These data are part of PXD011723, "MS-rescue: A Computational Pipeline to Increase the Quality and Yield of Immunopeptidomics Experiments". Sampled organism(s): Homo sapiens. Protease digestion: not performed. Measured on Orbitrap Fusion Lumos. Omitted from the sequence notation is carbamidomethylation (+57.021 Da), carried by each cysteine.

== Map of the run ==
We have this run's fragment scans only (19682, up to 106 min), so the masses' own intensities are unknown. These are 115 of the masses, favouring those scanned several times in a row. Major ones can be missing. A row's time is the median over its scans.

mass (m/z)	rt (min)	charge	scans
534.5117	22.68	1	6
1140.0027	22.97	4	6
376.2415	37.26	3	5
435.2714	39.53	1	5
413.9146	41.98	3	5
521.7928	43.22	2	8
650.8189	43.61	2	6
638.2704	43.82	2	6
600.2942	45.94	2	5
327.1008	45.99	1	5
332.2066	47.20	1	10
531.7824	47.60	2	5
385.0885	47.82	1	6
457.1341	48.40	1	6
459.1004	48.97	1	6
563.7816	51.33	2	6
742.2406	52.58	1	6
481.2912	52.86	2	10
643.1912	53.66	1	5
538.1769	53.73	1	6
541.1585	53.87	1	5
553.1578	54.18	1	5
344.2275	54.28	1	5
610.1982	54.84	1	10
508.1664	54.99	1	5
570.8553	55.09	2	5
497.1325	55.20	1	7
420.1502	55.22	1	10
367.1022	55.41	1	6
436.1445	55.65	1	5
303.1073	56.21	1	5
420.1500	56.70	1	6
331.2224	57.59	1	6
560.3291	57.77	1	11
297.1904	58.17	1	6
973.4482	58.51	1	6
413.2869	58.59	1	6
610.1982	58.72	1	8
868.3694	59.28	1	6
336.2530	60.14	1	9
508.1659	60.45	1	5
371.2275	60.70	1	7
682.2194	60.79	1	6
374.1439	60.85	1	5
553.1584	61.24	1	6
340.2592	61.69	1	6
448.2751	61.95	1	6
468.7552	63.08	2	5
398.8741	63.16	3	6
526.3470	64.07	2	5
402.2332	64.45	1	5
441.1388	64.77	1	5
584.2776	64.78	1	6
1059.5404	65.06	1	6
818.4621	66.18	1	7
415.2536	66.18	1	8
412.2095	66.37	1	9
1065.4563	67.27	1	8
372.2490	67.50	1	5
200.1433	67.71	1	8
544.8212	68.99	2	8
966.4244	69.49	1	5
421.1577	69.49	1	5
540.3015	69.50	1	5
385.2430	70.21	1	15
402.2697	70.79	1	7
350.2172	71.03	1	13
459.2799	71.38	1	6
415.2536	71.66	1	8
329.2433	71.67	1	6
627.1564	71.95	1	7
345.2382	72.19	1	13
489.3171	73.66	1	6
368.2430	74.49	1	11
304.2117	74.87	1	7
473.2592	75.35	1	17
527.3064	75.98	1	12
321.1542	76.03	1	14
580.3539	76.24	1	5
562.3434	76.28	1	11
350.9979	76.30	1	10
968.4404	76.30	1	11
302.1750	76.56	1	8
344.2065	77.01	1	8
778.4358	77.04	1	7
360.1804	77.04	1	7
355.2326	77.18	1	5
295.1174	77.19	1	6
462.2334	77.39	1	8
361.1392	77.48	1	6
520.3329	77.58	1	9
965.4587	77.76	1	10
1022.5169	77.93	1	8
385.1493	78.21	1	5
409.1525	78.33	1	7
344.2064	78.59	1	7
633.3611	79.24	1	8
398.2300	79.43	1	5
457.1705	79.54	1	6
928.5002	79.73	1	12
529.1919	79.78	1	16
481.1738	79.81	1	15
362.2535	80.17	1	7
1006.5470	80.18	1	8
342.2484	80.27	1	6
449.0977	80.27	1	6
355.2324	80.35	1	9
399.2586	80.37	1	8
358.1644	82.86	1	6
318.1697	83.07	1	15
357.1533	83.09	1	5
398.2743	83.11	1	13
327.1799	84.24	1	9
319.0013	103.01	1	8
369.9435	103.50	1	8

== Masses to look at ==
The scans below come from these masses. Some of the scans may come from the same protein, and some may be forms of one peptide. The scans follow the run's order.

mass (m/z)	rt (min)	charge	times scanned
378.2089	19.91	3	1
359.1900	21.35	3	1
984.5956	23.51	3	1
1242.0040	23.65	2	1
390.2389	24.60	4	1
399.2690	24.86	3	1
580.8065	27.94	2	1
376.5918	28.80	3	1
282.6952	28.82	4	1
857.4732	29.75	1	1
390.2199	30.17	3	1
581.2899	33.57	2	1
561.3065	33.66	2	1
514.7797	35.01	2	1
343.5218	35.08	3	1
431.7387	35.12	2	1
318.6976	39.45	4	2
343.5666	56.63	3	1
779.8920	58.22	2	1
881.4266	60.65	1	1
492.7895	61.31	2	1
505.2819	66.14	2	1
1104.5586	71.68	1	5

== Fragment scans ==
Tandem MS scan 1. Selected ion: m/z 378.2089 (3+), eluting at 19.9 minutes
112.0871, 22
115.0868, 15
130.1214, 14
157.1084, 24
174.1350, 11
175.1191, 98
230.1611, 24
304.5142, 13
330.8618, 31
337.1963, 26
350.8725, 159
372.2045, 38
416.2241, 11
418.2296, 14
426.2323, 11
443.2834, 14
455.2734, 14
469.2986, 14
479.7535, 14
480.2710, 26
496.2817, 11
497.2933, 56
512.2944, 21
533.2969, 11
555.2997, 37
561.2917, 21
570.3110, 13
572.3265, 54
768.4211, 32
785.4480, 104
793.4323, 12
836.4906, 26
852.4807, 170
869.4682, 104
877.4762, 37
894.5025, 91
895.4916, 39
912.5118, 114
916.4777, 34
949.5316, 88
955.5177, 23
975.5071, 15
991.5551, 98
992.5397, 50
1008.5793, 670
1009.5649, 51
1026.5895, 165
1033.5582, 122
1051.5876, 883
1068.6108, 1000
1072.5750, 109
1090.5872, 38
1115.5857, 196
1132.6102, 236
Best candidate: not identified

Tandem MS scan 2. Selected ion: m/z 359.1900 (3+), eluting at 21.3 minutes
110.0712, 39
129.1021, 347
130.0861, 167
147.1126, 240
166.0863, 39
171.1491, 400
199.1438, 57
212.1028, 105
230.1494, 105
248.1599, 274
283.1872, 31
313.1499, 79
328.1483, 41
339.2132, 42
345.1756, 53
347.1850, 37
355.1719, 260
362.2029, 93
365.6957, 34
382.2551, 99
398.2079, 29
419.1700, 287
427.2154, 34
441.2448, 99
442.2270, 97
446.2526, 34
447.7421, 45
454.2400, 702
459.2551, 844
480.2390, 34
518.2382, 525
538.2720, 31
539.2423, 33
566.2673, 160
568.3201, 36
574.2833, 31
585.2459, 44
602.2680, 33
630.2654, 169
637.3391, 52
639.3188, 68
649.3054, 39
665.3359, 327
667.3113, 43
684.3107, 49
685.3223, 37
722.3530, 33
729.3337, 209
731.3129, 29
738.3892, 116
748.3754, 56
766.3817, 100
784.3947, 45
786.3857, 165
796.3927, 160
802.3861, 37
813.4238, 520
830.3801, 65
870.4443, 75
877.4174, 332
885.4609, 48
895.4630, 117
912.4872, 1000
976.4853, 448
Best candidate: VVM[Oxidation]RDPNTK
Estimated confidence: 99%
Protein: Heterogeneous nuclear ribonucleoprotein A1 (HNRNPA1, P09651) (or a close relative)
Interpreted peaks: y1-H2O = 129.1021, y1-NH3 = 130.0861, y1 = 147.1126, a2 = 171.1491, b2 = 199.1438, y2-H2O = 230.1494, y2 = 248.1599, PNT internal = 313.1499, y3-NH3 = 345.1756, y3 = 362.2029, y6 2+ = 365.6957, M[Oxidation]RD internal = 419.1700, y4-H2O = 441.2448, y4-NH3 = 442.2270, y4 = 459.2551, y8-NH3 2+ = 480.2390, VM[Oxidation]RD internal = 518.2382, y5 = 574.2833, y7-CH4SO = 813.4238, y7 = 877.4174, y8-CH4SO = 912.4872, y8 = 976.4853

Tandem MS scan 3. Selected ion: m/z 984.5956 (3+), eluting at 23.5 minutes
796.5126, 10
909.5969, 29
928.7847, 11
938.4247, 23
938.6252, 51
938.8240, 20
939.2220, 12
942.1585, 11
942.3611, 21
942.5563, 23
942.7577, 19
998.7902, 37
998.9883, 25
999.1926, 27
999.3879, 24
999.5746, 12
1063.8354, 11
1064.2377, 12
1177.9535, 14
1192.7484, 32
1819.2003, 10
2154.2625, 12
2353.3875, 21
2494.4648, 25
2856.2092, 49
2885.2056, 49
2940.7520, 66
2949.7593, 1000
Best candidate: unassigned

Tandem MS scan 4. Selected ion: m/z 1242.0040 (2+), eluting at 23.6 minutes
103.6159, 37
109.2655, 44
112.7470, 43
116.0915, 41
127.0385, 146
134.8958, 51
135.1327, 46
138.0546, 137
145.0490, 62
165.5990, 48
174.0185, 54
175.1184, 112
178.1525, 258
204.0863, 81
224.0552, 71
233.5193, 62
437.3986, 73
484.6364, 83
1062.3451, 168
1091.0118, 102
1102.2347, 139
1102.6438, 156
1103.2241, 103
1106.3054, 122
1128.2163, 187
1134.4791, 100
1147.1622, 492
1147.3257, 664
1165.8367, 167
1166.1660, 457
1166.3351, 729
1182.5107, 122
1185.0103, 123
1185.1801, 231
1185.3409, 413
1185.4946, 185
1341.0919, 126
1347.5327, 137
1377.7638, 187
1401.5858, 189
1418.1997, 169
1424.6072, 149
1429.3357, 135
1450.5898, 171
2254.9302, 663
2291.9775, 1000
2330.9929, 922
Best candidate: none found

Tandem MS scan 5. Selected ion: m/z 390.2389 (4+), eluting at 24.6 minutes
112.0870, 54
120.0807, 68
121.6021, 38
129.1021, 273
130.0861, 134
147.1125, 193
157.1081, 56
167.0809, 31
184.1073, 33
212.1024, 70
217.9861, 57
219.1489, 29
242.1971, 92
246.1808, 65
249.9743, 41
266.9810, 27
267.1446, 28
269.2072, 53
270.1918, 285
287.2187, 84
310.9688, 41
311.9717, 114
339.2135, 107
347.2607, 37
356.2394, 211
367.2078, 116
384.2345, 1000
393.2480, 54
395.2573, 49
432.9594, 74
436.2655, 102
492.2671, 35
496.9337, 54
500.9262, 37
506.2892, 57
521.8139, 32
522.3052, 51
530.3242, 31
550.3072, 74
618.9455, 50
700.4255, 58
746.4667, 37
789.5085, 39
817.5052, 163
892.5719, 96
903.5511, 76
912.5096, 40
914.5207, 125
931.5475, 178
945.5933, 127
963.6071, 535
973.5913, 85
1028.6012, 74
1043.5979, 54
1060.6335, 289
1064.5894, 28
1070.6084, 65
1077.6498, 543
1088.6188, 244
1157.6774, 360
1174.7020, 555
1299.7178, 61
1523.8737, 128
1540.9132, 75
Best candidate: RLNPNASRKKFVK
Estimated confidence: 98%
Protein: RNA-binding protein NOB1 (NOB1, Q9ULX3)
Interpreted peaks: imm. R-NH3 = 112.0870, imm. F = 120.0807, y1-H2O = 129.1021, y1-NH3 = 130.0861, y1 = 147.1125, b3-NH3 2+ = 184.1073, NP internal = 212.1024, a2 = 242.1971, y2 = 246.1808, b2 = 270.1918, a3 = 356.2394, b3-NH3 = 367.2078, b3 = 384.2345, y3 = 393.2480, y9-H2O 2+ = 530.3242, y7 = 892.5719, y8-H2O = 945.5933, y8 = 963.6071, y9-NH3 = 1060.6335, y9 = 1077.6498, y10-NH3 = 1157.6774, y10 = 1174.7020

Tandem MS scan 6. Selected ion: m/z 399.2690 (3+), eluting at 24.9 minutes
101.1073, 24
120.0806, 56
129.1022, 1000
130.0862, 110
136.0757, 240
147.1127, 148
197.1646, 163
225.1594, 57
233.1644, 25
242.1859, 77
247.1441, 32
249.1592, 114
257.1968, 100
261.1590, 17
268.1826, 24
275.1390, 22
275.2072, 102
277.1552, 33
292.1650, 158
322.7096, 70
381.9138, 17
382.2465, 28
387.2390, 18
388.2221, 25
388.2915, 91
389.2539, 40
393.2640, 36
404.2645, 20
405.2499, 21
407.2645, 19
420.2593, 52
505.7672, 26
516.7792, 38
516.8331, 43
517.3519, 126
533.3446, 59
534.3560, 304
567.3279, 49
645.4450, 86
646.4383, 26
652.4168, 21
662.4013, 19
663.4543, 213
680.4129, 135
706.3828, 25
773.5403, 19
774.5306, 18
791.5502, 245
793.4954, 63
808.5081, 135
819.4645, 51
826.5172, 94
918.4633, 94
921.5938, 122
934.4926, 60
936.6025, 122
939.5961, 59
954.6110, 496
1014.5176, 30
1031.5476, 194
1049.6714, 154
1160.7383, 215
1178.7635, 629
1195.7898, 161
Best candidate: KIYKKFLKK
Estimated confidence: 99%
Protein: Nesprin-2 (SYNE2, Q8WXH0)
Interpreted peaks: a1 = 101.1073, imm. F = 120.0806, y1-H2O = 129.1022, y1-NH3 = 130.0862, imm. Y = 136.0757, y1 = 147.1127, b2-NH3 = 225.1594, FL-CO internal = 233.1644, b2 = 242.1859, IY-CO internal = 249.1592, y2-H2O = 257.1968, FL internal = 261.1590, y4 2+ = 268.1826, y2 = 275.2072, IY internal = 277.1552, YK internal = 292.1650, b5-NH3 2+ = 322.7096, b3-H2O = 387.2390, b3-NH3 = 388.2221, y3 = 388.2915, KFL internal = 389.2539, p-H2O 3+ = 393.2640, KKF internal = 404.2645, b3 = 405.2499, YKK internal = 420.2593, b8-NH3 2+ = 516.8331, y4-H2O = 517.3519, b4 = 533.3446, y8 2+ = 534.3560, YKKF internal = 567.3279, y5 = 663.4543, y6-NH3 = 774.5306, y6 = 791.5502, b6 = 808.5081, b7 = 921.5938, y7 = 954.6110, p = 1195.7898

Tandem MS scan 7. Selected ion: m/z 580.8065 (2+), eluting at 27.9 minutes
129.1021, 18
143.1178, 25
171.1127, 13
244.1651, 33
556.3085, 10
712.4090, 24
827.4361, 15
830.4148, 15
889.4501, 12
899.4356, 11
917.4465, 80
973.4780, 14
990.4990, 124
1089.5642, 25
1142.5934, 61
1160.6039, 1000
Best candidate: AVYDRPGASPK
Estimated confidence: 99%
Protein: Nuclear pore complex protein Nup160 (NUP160, Q12769)
Interpreted peaks: y1-H2O = 129.1021, a2 = 143.1178, b2 = 171.1127, y2 = 244.1651, y6 = 556.3085, y7 = 712.4090, y8 = 827.4361, b8 = 830.4148, a9 = 889.4501, b9-H2O = 899.4356, b9 = 917.4465, y9-NH3 = 973.4780, y9 = 990.4990, y10 = 1089.5642, p = 1160.6039

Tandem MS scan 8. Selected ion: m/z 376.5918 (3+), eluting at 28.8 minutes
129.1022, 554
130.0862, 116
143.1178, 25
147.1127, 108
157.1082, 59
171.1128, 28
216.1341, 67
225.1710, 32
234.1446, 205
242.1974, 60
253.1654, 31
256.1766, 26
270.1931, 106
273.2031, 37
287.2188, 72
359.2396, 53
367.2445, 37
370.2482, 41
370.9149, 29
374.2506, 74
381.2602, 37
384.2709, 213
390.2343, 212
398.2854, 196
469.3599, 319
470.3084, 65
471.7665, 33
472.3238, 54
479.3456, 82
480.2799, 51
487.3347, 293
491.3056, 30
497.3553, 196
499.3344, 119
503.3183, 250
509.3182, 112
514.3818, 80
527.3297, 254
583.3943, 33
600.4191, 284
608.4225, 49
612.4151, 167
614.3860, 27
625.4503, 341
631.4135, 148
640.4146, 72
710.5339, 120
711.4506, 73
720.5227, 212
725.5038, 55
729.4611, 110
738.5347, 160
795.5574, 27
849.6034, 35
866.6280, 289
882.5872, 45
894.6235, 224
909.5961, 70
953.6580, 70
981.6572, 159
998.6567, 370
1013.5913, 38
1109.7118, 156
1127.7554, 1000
Best candidate: RVKIKLGVSK
Estimated confidence: 99%
Protein: Actin-histidine N-methyltransferase (SETD3, Q86TU7)
Interpreted peaks: y1-H2O = 129.1022, y1-NH3 = 130.0862, y1 = 147.1127, y2-H2O = 216.1341, y2 = 234.1446, b2 = 256.1766, b3-NH3 = 367.2445, p-NH3 3+ = 370.9149, b3 = 384.2709, y4 = 390.2343, b7 2+ = 398.2854, a4 = 469.3599, b4-H2O = 479.3456, b4 = 497.3553, y5 = 503.3183, b5-NH3 = 608.4225, y6-NH3 = 614.3860, b5 = 625.4503, y6 = 631.4135, b6-H2O = 720.5227, b6 = 738.5347, b7 = 795.5574, a8 = 866.6280, b8 = 894.6235, y9-H2O = 953.6580, b9 = 981.6572, p = 1127.7554

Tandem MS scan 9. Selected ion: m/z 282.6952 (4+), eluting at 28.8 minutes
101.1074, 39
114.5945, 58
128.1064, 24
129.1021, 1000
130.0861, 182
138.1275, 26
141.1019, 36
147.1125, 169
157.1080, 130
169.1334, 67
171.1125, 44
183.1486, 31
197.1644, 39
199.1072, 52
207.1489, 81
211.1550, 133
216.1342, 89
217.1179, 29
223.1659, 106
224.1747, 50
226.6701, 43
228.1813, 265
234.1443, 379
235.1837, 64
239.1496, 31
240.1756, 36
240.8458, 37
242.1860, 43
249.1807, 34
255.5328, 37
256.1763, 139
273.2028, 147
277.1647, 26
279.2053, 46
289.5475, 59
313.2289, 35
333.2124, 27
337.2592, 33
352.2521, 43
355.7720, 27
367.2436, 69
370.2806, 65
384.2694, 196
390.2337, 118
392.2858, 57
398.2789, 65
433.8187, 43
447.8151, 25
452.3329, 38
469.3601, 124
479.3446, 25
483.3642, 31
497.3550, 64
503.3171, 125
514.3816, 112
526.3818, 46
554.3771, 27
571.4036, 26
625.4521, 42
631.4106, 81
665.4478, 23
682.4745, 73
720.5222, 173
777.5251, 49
Same neutral mass as scan 8, in a different charge state and at about the same time. Recurring here: that scan's b4, b5, b7 2+, y1, y2, y4, y5 and y6.
Best candidate: RVKIKLGVSK
Estimated confidence: 99%
Protein: Actin-histidine N-methyltransferase (SETD3, Q86TU7)
Interpreted peaks: imm. K = 101.1074, y1-H2O = 129.1021, y1-NH3 = 130.0861, y1 = 147.1125, LG internal = 171.1125, y2-H2O = 216.1342, y2-NH3 = 217.1179, a2 = 228.1813, y2 = 234.1443, b2-NH3 = 239.1496, b4-H2O 2+ = 240.1756, KI internal = 242.1860, b4 2+ = 249.1807, b2 = 256.1763, b5 2+ = 313.2289, y3 = 333.2124, b3-NH3 = 367.2436, KIK internal = 370.2806, b3 = 384.2694, y4 = 390.2337, b7 2+ = 398.2789, b8 2+ = 447.8151, a4 = 469.3601, b4-H2O = 479.3446, KIKL internal = 483.3642, b4 = 497.3550, y5 = 503.3171, b5 = 625.4521, y6 = 631.4106, b6-H2O = 720.5222

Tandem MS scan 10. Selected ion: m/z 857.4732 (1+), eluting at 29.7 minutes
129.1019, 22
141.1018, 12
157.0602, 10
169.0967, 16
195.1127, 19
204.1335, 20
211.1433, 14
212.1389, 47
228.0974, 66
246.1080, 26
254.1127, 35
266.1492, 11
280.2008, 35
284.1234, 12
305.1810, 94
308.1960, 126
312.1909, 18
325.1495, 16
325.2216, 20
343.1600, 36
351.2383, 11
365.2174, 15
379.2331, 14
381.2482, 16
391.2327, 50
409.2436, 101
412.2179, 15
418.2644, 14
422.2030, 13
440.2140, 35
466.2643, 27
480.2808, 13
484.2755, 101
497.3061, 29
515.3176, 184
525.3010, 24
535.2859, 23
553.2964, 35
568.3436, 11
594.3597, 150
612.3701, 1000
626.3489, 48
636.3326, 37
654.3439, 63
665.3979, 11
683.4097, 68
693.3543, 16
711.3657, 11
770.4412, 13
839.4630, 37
Best candidate: SSAPPLTGK
Estimated confidence: 99%
Protein: POZ-, AT hook-, and zinc finger-containing protein 1 (PATZ1, Q9HBE1)
Interpreted peaks: y1-H2O = 129.1019, AP-CO internal = 141.1018, AP internal = 169.0967, PP internal = 195.1127, y2 = 204.1335, PL internal = 211.1433, b3 = 246.1080, APP internal = 266.1492, y3 = 305.1810, PPL internal = 308.1960, PLT internal = 312.1909, b4-H2O = 325.1495, b4 = 343.1600, APPL internal = 379.2331, PPLT internal = 409.2436, a5 = 412.2179, y4 = 418.2644, b5-H2O = 422.2030, b5 = 440.2140, PPLTG internal = 466.2643, y5-H2O = 497.3061, y5 = 515.3176, a6 = 525.3010, b6-H2O = 535.2859, b6 = 553.2964, y6-H2O = 594.3597, y6 = 612.3701, a7 = 626.3489, b7-H2O = 636.3326, b7 = 654.3439, y7-H2O = 665.3979, y7 = 683.4097, b8-H2O = 693.3543, b8 = 711.3657, y8 = 770.4412, p-H2O = 839.4630

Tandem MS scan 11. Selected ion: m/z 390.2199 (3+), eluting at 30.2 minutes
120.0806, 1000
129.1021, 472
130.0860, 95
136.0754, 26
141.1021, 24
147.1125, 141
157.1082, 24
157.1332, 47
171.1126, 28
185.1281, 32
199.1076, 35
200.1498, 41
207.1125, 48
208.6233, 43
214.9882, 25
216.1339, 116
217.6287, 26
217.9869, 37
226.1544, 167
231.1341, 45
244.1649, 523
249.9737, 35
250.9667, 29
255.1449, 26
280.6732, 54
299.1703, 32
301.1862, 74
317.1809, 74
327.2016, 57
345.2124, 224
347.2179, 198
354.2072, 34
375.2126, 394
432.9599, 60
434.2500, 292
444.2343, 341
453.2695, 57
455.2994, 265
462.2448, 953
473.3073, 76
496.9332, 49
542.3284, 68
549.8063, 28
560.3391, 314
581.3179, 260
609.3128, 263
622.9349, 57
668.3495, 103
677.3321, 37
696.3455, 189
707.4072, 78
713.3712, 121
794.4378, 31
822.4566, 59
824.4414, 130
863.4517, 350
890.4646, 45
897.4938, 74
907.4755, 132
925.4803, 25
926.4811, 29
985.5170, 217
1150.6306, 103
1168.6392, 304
Best candidate: RAFSFSKTPK
Estimated confidence: 99%
Protein: Protein ECT2 (ECT2, Q9H8V3)
Interpreted peaks: imm. F = 120.0806, y1-H2O = 129.1021, y1-NH3 = 130.0860, y1 = 147.1125, TP-CO internal = 171.1126, TP internal = 199.1076, a2 = 200.1498, SK internal = 216.1339, y2-H2O = 226.1544, y2 = 244.1649, y5 2+ = 280.6732, SKT-H2O internal = 299.1703, SKT internal = 317.1809, y3-H2O = 327.2016, y3 = 345.2124, a3 = 347.2179, y6 2+ = 354.2072, b3 = 375.2126, a4 = 434.2500, b4-H2O = 444.2343, y4-H2O = 455.2994, b4 = 462.2448, y4 = 473.3073, y5-H2O = 542.3284, y5 = 560.3391, a5 = 581.3179, b5 = 609.3128, a6 = 668.3495, b6 = 696.3455, y6 = 707.4072, y7 = 794.4378, b7 = 824.4414, a8 = 897.4938, b8-H2O = 907.4755, b8 = 925.4803, b8 isotope = 926.4811, p = 1168.6392

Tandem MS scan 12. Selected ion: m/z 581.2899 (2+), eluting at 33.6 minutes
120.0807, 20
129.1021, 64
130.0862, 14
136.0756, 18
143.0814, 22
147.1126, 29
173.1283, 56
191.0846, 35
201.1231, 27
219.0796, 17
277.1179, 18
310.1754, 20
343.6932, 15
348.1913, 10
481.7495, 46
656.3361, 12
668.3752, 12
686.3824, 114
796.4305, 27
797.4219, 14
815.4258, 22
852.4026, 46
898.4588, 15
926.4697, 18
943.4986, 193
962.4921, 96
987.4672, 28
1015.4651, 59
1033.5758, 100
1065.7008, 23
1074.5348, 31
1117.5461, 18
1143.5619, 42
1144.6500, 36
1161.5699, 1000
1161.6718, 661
Best candidate: SMFQRTTYK
Estimated confidence: 99%
Protein: Eukaryotic translation initiation factor 3 subunit L (EIF3L, Q9Y262)
Interpreted peaks: imm. F = 120.0807, y1-H2O = 129.1021, y1-NH3 = 130.0862, imm. Y = 136.0756, y1 = 147.1126, a2 = 191.0846, b2 = 219.0796, y2 = 310.1754, y5 = 668.3752, y6 = 796.4305, b7 = 852.4026, y7-NH3 = 926.4697, y7 = 943.4986, a8 = 987.4672, b8 = 1015.4651, y8 = 1074.5348, p = 1161.5699

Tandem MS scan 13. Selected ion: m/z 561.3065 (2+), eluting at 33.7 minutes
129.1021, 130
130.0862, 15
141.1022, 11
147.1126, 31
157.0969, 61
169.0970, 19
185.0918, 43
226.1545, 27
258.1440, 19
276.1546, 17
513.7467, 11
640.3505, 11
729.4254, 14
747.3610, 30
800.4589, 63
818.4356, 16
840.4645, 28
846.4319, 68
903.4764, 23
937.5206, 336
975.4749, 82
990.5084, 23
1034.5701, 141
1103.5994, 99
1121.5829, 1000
Best candidate: SPPSLQRHSL
Estimated confidence: 99%
Protein: Vascular endothelial growth factor receptor 3 (FLT4, P35916)
Interpreted peaks: a2 = 157.0969, b2 = 185.0918, y5 = 640.3505, y7 = 840.4645, b8 = 903.4764, y8 = 937.5206, b9 = 990.5084, y9 = 1034.5701

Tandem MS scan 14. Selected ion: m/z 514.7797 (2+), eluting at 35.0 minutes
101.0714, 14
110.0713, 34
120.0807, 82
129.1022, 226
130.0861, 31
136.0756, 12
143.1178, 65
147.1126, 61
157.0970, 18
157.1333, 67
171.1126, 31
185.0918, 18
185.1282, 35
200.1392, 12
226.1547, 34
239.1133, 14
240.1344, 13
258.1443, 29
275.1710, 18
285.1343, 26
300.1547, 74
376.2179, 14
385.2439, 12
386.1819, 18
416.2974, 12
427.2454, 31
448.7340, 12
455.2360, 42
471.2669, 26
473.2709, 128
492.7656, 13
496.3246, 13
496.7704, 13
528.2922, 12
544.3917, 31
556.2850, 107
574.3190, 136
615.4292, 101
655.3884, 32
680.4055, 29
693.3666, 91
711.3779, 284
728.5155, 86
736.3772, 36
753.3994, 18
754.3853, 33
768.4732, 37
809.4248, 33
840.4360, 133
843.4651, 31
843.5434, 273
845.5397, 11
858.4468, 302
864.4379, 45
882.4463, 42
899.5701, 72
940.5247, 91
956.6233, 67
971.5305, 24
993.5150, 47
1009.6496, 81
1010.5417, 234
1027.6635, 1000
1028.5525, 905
Best candidate: GLFHTPTQK
Estimated confidence: 99%
Protein: E3 ubiquitin-protein ligase pellino homolog 2 (PELI2, Q9HAT8)
Interpreted peaks: imm. Q = 101.0714, imm. H = 110.0713, imm. F = 120.0807, y1-H2O = 129.1022, y1-NH3 = 130.0861, a2 = 143.1178, y1 = 147.1126, b2 = 171.1126, y2-NH3 = 258.1443, y2 = 275.1710, y3 = 376.2179, FHT internal = 386.1819, a4 = 427.2454, b4 = 455.2360, y4 = 473.2709, a5 = 528.2922, b5 = 556.2850, y5 = 574.3190, y6-H2O = 693.3666, y6 = 711.3779, b7-H2O = 736.3772, b7 = 754.3853, y7-H2O = 840.4360, y7 = 858.4468, b8-H2O = 864.4379, b8 = 882.4463, y8 = 971.5305, p = 1028.5525
Probably co-isolated: ALDIAKRLK/2 at m/z 514.33, with b2 = 185.1282, b3 = 300.1547, y3 = 416.2974, y4 = 544.3917, y5 = 615.4292, y6 = 728.5155, b7 = 768.4732, y7 = 843.5434, y8 = 956.6233

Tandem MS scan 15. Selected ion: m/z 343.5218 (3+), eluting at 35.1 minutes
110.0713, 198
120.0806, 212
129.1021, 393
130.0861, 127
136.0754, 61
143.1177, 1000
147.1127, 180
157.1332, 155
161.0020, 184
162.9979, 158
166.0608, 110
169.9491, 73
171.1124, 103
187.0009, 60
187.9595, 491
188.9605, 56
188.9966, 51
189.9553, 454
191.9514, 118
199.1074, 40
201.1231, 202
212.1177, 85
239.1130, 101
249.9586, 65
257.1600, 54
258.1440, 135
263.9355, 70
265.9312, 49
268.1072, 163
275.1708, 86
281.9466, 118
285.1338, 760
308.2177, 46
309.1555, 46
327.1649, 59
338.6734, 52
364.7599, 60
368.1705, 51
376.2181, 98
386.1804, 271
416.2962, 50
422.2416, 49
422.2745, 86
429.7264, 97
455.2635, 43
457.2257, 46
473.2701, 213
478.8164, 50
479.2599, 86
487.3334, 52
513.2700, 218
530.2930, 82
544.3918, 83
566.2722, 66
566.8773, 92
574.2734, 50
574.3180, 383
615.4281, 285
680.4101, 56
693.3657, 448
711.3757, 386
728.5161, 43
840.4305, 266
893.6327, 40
The same neutral mass as scan 14, in a different charge state and at about the same time. The peaks in common include that scan's b2, y1, y2, y3, y4, y5 and y6.
Best candidate: GLFHTPTQK
Estimated confidence: 99%
Protein: E3 ubiquitin-protein ligase pellino homolog 2 (PELI2, Q9HAT8)
Interpreted peaks: imm. H = 110.0713, imm. F = 120.0806, y1-H2O = 129.1021, y1-NH3 = 130.0861, a2 = 143.1177, y1 = 147.1127, b2 = 171.1124, y2-H2O = 257.1600, y2-NH3 = 258.1440, y2 = 275.1708, PTQ-H2O internal = 309.1555, PTQ internal = 327.1649, FHT-H2O internal = 368.1705, y3 = 376.2181, FHT internal = 386.1804, y7 2+ = 429.7264, y4-H2O = 455.2635, y4 = 473.2701, y5 = 574.3180, y6-H2O = 693.3657, y6 = 711.3757, y7-H2O = 840.4305

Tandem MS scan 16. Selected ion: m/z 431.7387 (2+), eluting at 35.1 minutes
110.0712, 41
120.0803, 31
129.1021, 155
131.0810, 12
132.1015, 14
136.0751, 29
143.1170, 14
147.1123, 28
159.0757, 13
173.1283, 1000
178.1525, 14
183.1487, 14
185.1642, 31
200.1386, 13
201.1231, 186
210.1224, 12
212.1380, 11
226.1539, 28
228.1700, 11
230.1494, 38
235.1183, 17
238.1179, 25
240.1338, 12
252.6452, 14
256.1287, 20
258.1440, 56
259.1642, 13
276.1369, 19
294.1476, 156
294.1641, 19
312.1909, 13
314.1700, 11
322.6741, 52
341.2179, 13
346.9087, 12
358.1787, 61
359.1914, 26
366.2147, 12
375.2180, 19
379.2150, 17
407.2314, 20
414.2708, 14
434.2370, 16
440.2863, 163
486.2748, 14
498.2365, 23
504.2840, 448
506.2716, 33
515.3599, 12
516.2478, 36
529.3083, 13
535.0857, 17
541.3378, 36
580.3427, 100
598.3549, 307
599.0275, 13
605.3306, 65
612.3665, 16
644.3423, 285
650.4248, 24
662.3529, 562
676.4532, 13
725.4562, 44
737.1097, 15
Best candidate: SLGTPIM[Oxidation]K
Estimated confidence: 98%
Protein: Protein ECT2 (ECT2, Q9H8V3)
Interpreted peaks: y1-H2O = 129.1021, GT-CO internal = 131.0810, y1 = 147.1123, GT internal = 159.0757, a2 = 173.1283, b2 = 201.1231, a3 = 230.1494, GTP-H2O internal = 238.1179, b3-H2O = 240.1338, y4 2+ = 252.6452, GTP internal = 256.1287, b3 = 258.1440, y2-H2O = 276.1369, y2 = 294.1476, y5-H2O 2+ = 294.1641, TPI internal = 312.1909, y6-H2O 2+ = 322.6741, PIM[Oxidation] internal = 358.1787, b4 = 359.1914, y7-H2O 2+ = 379.2150, y3 = 407.2314, y4-CH4SO = 440.2863, y4-H2O = 486.2748, y4 = 504.2840, y6-CH4SO = 598.3549, y5 = 605.3306, y6-H2O = 644.3423, y6 = 662.3529

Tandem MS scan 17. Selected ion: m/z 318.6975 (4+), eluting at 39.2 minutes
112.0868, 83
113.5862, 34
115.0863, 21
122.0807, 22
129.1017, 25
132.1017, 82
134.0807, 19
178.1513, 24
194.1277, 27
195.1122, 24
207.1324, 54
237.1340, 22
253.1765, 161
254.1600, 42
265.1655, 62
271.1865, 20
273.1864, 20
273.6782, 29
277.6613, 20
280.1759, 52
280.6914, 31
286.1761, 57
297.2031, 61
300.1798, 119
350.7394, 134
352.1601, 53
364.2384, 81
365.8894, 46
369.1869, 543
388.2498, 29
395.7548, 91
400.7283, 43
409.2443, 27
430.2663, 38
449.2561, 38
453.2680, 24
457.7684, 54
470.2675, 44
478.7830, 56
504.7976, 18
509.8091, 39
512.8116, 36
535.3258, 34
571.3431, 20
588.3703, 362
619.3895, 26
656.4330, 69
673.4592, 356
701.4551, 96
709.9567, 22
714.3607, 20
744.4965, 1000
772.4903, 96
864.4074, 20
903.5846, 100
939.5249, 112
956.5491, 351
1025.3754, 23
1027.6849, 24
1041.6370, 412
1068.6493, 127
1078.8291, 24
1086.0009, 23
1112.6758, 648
Best candidate: RPDKRFRLAL
Estimated confidence: 99%
Protein: DDB1- and CUL4-associated factor 7 (DCAF7, P61962)
Interpreted peaks: imm. R-NH3 = 112.0868, y1 = 132.1017, b2-NH3 = 237.1340, b2 = 254.1600, b3-NH3 = 352.1601, b3 = 369.1869, y6 2+ = 388.2498, b6 2+ = 400.7283, b7-NH3 2+ = 470.2675, b7 2+ = 478.7830, y8 2+ = 509.8091, b8 2+ = 535.3258, KRFR internal = 588.3703, y5 = 619.3895, y7 = 903.5846, b7-NH3 = 939.5249, b7 = 956.5491

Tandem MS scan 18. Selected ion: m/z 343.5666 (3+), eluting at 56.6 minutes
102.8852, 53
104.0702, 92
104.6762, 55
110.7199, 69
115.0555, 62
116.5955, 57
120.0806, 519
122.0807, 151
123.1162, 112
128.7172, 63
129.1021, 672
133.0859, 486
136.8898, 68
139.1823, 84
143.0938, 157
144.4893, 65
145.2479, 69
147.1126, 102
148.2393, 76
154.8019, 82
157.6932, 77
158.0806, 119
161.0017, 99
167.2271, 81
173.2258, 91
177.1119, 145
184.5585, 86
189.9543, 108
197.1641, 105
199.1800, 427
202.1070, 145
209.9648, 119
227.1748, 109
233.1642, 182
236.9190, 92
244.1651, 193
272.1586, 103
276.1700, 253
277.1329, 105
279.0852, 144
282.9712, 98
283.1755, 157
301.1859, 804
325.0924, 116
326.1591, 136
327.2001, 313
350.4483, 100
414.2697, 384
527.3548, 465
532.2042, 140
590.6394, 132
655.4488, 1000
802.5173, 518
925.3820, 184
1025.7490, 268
Best candidate: IIFKIIGPK
Estimated confidence: 99%
Protein: Protein DOP1A (DOP1A, Q5JWR5)
Interpreted peaks: imm. F = 120.0806, y1-H2O = 129.1021, y1 = 147.1126, a2 = 199.1800, b2 = 227.1748, y2 = 244.1651, FK internal = 276.1700, y3-H2O = 283.1755, y3 = 301.1859, y4 = 414.2697, y5 = 527.3548, y6 = 655.4488, y7 = 802.5173

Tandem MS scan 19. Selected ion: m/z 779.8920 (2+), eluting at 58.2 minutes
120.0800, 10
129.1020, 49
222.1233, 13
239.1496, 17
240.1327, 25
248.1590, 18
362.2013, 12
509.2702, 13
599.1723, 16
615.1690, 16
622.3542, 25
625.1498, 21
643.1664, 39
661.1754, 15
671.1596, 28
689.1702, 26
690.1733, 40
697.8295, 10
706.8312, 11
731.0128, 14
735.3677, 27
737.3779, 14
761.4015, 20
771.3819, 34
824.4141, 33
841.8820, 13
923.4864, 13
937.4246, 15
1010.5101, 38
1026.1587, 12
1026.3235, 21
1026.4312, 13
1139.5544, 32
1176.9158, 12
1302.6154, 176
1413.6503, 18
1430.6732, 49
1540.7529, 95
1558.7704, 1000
Best candidate: KQYESVSDLFNTK
Estimated confidence: 99%
Protein: Nesprin-2 (SYNE2, Q8WXH0)
Interpreted peaks: imm. F = 120.0800, y1-H2O = 129.1020, b2-H2O = 239.1496, b2-NH3 = 240.1327, y2 = 248.1590, y3 = 362.2013, y4 = 509.2702, y5 = 622.3542, b12-H2O 2+ = 697.8295, b12 2+ = 706.8312, b6 = 735.3677, y6 = 737.3779, p-NH3 2+ = 771.3819, y7 = 824.4141, y8 = 923.4864, b8 = 937.4246, y9 = 1010.5101, y10 = 1139.5544, y11 = 1302.6154, y12-NH3 = 1413.6503, y12 = 1430.6732, p = 1558.7704

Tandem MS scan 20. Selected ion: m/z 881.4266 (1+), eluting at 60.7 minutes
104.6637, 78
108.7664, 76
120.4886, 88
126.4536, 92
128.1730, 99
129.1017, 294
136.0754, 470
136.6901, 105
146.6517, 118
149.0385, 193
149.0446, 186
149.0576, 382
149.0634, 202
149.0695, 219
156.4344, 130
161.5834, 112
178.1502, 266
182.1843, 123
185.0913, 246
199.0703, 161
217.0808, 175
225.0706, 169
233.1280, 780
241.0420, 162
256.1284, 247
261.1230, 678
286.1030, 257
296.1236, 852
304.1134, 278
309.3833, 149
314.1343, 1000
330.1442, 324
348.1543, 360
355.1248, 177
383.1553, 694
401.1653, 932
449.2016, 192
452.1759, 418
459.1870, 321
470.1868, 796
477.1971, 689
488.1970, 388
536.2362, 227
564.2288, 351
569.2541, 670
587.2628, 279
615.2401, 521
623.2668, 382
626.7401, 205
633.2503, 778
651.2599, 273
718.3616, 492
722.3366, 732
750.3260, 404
Best candidate: YPSESSVL
Estimated confidence: 80%
Next best: DTPSSVIY, 15%
Protein: Phostensin (PPP1R18, Q6NYC8), if the peptide is right
Interpreted peaks (best match): imm. Y = 136.0754, a2 = 233.1280, b2 = 261.1230, SES-H2O internal = 286.1030, PSE-H2O internal = 296.1236, SES internal = 304.1134, PSE internal = 314.1343, b3 = 348.1543, PSES internal = 401.1653, a4 = 449.2016, b4-H2O = 459.1870, b4 = 477.1971, PSESS internal = 488.1970, a5 = 536.2362, b5 = 564.2288, PSESSV internal = 587.2628, a6 = 623.2668, b6-H2O = 633.2503, b6 = 651.2599, y7 = 718.3616, a7 = 722.3366, b7 = 750.3260

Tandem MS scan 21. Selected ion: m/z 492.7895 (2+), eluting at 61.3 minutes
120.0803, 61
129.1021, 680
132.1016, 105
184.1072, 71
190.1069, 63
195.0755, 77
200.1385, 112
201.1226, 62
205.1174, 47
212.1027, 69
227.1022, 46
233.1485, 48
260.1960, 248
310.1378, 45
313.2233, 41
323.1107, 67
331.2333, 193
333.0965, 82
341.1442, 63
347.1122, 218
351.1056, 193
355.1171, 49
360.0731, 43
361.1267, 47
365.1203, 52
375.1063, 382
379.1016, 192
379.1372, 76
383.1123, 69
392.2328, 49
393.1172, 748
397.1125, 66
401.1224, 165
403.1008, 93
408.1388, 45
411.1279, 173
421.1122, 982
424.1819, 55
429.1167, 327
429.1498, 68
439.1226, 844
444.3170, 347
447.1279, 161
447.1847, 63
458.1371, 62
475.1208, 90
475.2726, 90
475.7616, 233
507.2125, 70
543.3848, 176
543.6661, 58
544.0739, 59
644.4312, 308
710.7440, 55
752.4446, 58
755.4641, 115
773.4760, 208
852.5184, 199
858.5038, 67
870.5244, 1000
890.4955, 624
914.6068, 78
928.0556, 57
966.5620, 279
Best candidate: NPETVLAKL
Estimated confidence: 99%
Protein: Exocyst complex component 5 (EXOC5, O00471)
Interpreted peaks: y1 = 132.1016, a2 = 184.1072, b2-NH3 = 195.0755, b2 = 212.1027, y2 = 260.1960, y3-H2O = 313.2233, y3 = 331.2333, b3 = 341.1442, b4-H2O = 424.1819, y4 = 444.3170, y5 = 543.3848, y6 = 644.4312, y7-H2O = 755.4641, y7 = 773.4760, y8-H2O = 852.5184, y8 = 870.5244

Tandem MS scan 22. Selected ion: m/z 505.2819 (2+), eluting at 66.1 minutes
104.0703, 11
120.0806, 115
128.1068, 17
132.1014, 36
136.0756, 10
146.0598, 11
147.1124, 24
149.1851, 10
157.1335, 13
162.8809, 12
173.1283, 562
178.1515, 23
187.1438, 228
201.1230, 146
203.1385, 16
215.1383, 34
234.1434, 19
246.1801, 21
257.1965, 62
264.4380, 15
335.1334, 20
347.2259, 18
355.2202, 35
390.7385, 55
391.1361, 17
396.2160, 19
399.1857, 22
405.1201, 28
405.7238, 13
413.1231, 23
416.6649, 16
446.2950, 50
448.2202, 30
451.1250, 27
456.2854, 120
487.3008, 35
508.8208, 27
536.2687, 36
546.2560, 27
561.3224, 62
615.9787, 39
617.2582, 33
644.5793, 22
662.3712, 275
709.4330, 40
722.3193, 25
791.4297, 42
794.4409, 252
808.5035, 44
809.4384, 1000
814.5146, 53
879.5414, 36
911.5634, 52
Best candidate: SLFTDSLVK
Estimated confidence: 99%
Protein: eIF5-mimic protein 1 (BZW2, Q9Y6E2)
Interpreted peaks: imm. F = 120.0806, y1 = 147.1124, a2 = 173.1283, b2 = 201.1230, y4-NH3 2+ = 215.1383, y2 = 246.1801, y7-H2O 2+ = 396.2160, y4 = 446.2950, b5-H2O = 546.2560, y5 = 561.3224, y6 = 662.3712, y7-H2O = 791.4297, y7 = 809.4384

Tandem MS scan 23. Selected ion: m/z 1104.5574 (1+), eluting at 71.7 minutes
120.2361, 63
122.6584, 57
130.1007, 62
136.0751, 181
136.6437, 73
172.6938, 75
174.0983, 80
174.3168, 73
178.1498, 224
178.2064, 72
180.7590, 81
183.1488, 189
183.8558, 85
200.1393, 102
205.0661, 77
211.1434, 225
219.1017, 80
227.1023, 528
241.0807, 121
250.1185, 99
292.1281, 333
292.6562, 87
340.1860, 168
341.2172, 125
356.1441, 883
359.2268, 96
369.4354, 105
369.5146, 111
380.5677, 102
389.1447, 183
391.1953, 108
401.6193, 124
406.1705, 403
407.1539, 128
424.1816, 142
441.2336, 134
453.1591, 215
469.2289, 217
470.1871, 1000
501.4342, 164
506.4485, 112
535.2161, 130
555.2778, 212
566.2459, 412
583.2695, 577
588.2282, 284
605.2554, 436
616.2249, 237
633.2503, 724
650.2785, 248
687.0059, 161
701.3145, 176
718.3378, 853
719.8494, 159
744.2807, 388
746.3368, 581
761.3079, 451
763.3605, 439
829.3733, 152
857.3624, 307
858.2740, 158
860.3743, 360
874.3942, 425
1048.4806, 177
Best candidate: LPEENYQVL
Estimated confidence: 99%
Protein: Rho GTPase-activating protein 1 (ARHGAP1, Q07960)
Interpreted peaks: imm. Y = 136.0751, a2 = 183.1488, b2 = 211.1434, b3 = 340.1860, y3-H2O = 341.2172, PEE internal = 356.1441, y3 = 359.2268, ENY-H2O internal = 389.1447, YQV internal = 391.1953, NYQ internal = 406.1705, ENY internal = 407.1539, a4 = 441.2336, b4 = 469.2289, PEEN internal = 470.1871, ENYQ internal = 535.2161, a5 = 555.2778, b5-NH3 = 566.2459, b5 = 583.2695, PEENY internal = 633.2503, a6 = 718.3378, b6 = 746.3368, PEENYQ internal = 761.3079, b7-NH3 = 857.3624, b7 = 874.3942

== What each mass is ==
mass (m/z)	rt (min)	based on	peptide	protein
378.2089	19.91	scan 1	unknown	-
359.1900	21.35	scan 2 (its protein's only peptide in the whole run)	VVM[Oxidation]RDPNTK	HNRNPA1 (or a close relative) (rests on one peptide)
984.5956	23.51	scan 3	unknown	-
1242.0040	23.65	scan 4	unknown	-
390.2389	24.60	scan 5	RLNPNASRKKFVK	NOB1
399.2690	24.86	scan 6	KIYKKFLKK	SYNE2
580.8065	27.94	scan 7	AVYDRPGASPK	NUP160
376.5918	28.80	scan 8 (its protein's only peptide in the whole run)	RVKIKLGVSK	SETD3 (rests on one peptide)
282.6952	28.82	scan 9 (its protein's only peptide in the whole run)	RVKIKLGVSK	SETD3 (rests on one peptide)
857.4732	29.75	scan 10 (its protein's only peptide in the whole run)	SSAPPLTGK	PATZ1 (rests on one peptide)
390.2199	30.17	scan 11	RAFSFSKTPK	ECT2
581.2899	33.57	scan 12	SMFQRTTYK	EIF3L
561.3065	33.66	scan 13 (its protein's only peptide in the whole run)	SPPSLQRHSL	FLT4 (rests on one peptide)
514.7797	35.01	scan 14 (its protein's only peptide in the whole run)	GLFHTPTQK	PELI2 (rests on one peptide)
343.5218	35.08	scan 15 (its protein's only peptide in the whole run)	GLFHTPTQK	PELI2 (rests on one peptide)
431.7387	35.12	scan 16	SLGTPIM[Oxidation]K	ECT2
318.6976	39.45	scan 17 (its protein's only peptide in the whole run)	RPDKRFRLAL	DCAF7 (rests on one peptide)
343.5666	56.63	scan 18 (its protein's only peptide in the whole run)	IIFKIIGPK	DOP1A (rests on one peptide)
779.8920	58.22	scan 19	KQYESVSDLFNTK	SYNE2
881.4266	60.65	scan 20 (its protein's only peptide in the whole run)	YPSESSVL (uncertain)	PPP1R18, if the peptide is right (rests on one peptide)
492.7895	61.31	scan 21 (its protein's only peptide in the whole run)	NPETVLAKL	EXOC5 (rests on one peptide)
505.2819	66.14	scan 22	SLFTDSLVK	BZW2
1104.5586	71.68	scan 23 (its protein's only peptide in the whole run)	LPEENYQVL	ARHGAP1 (rests on one peptide)

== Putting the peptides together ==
- Scans 6 and 19: 2 peptides of Nesprin-2 (SYNE2, Q8WXH0). These scans cover residues 1816-1828 and 2183-2191 of its 6885 residues.
- Scans 11 and 16: 2 peptides of Protein ECT2 (ECT2, Q9H8V3). These scans cover residues 232-239 and 839-848 of its 914 residues.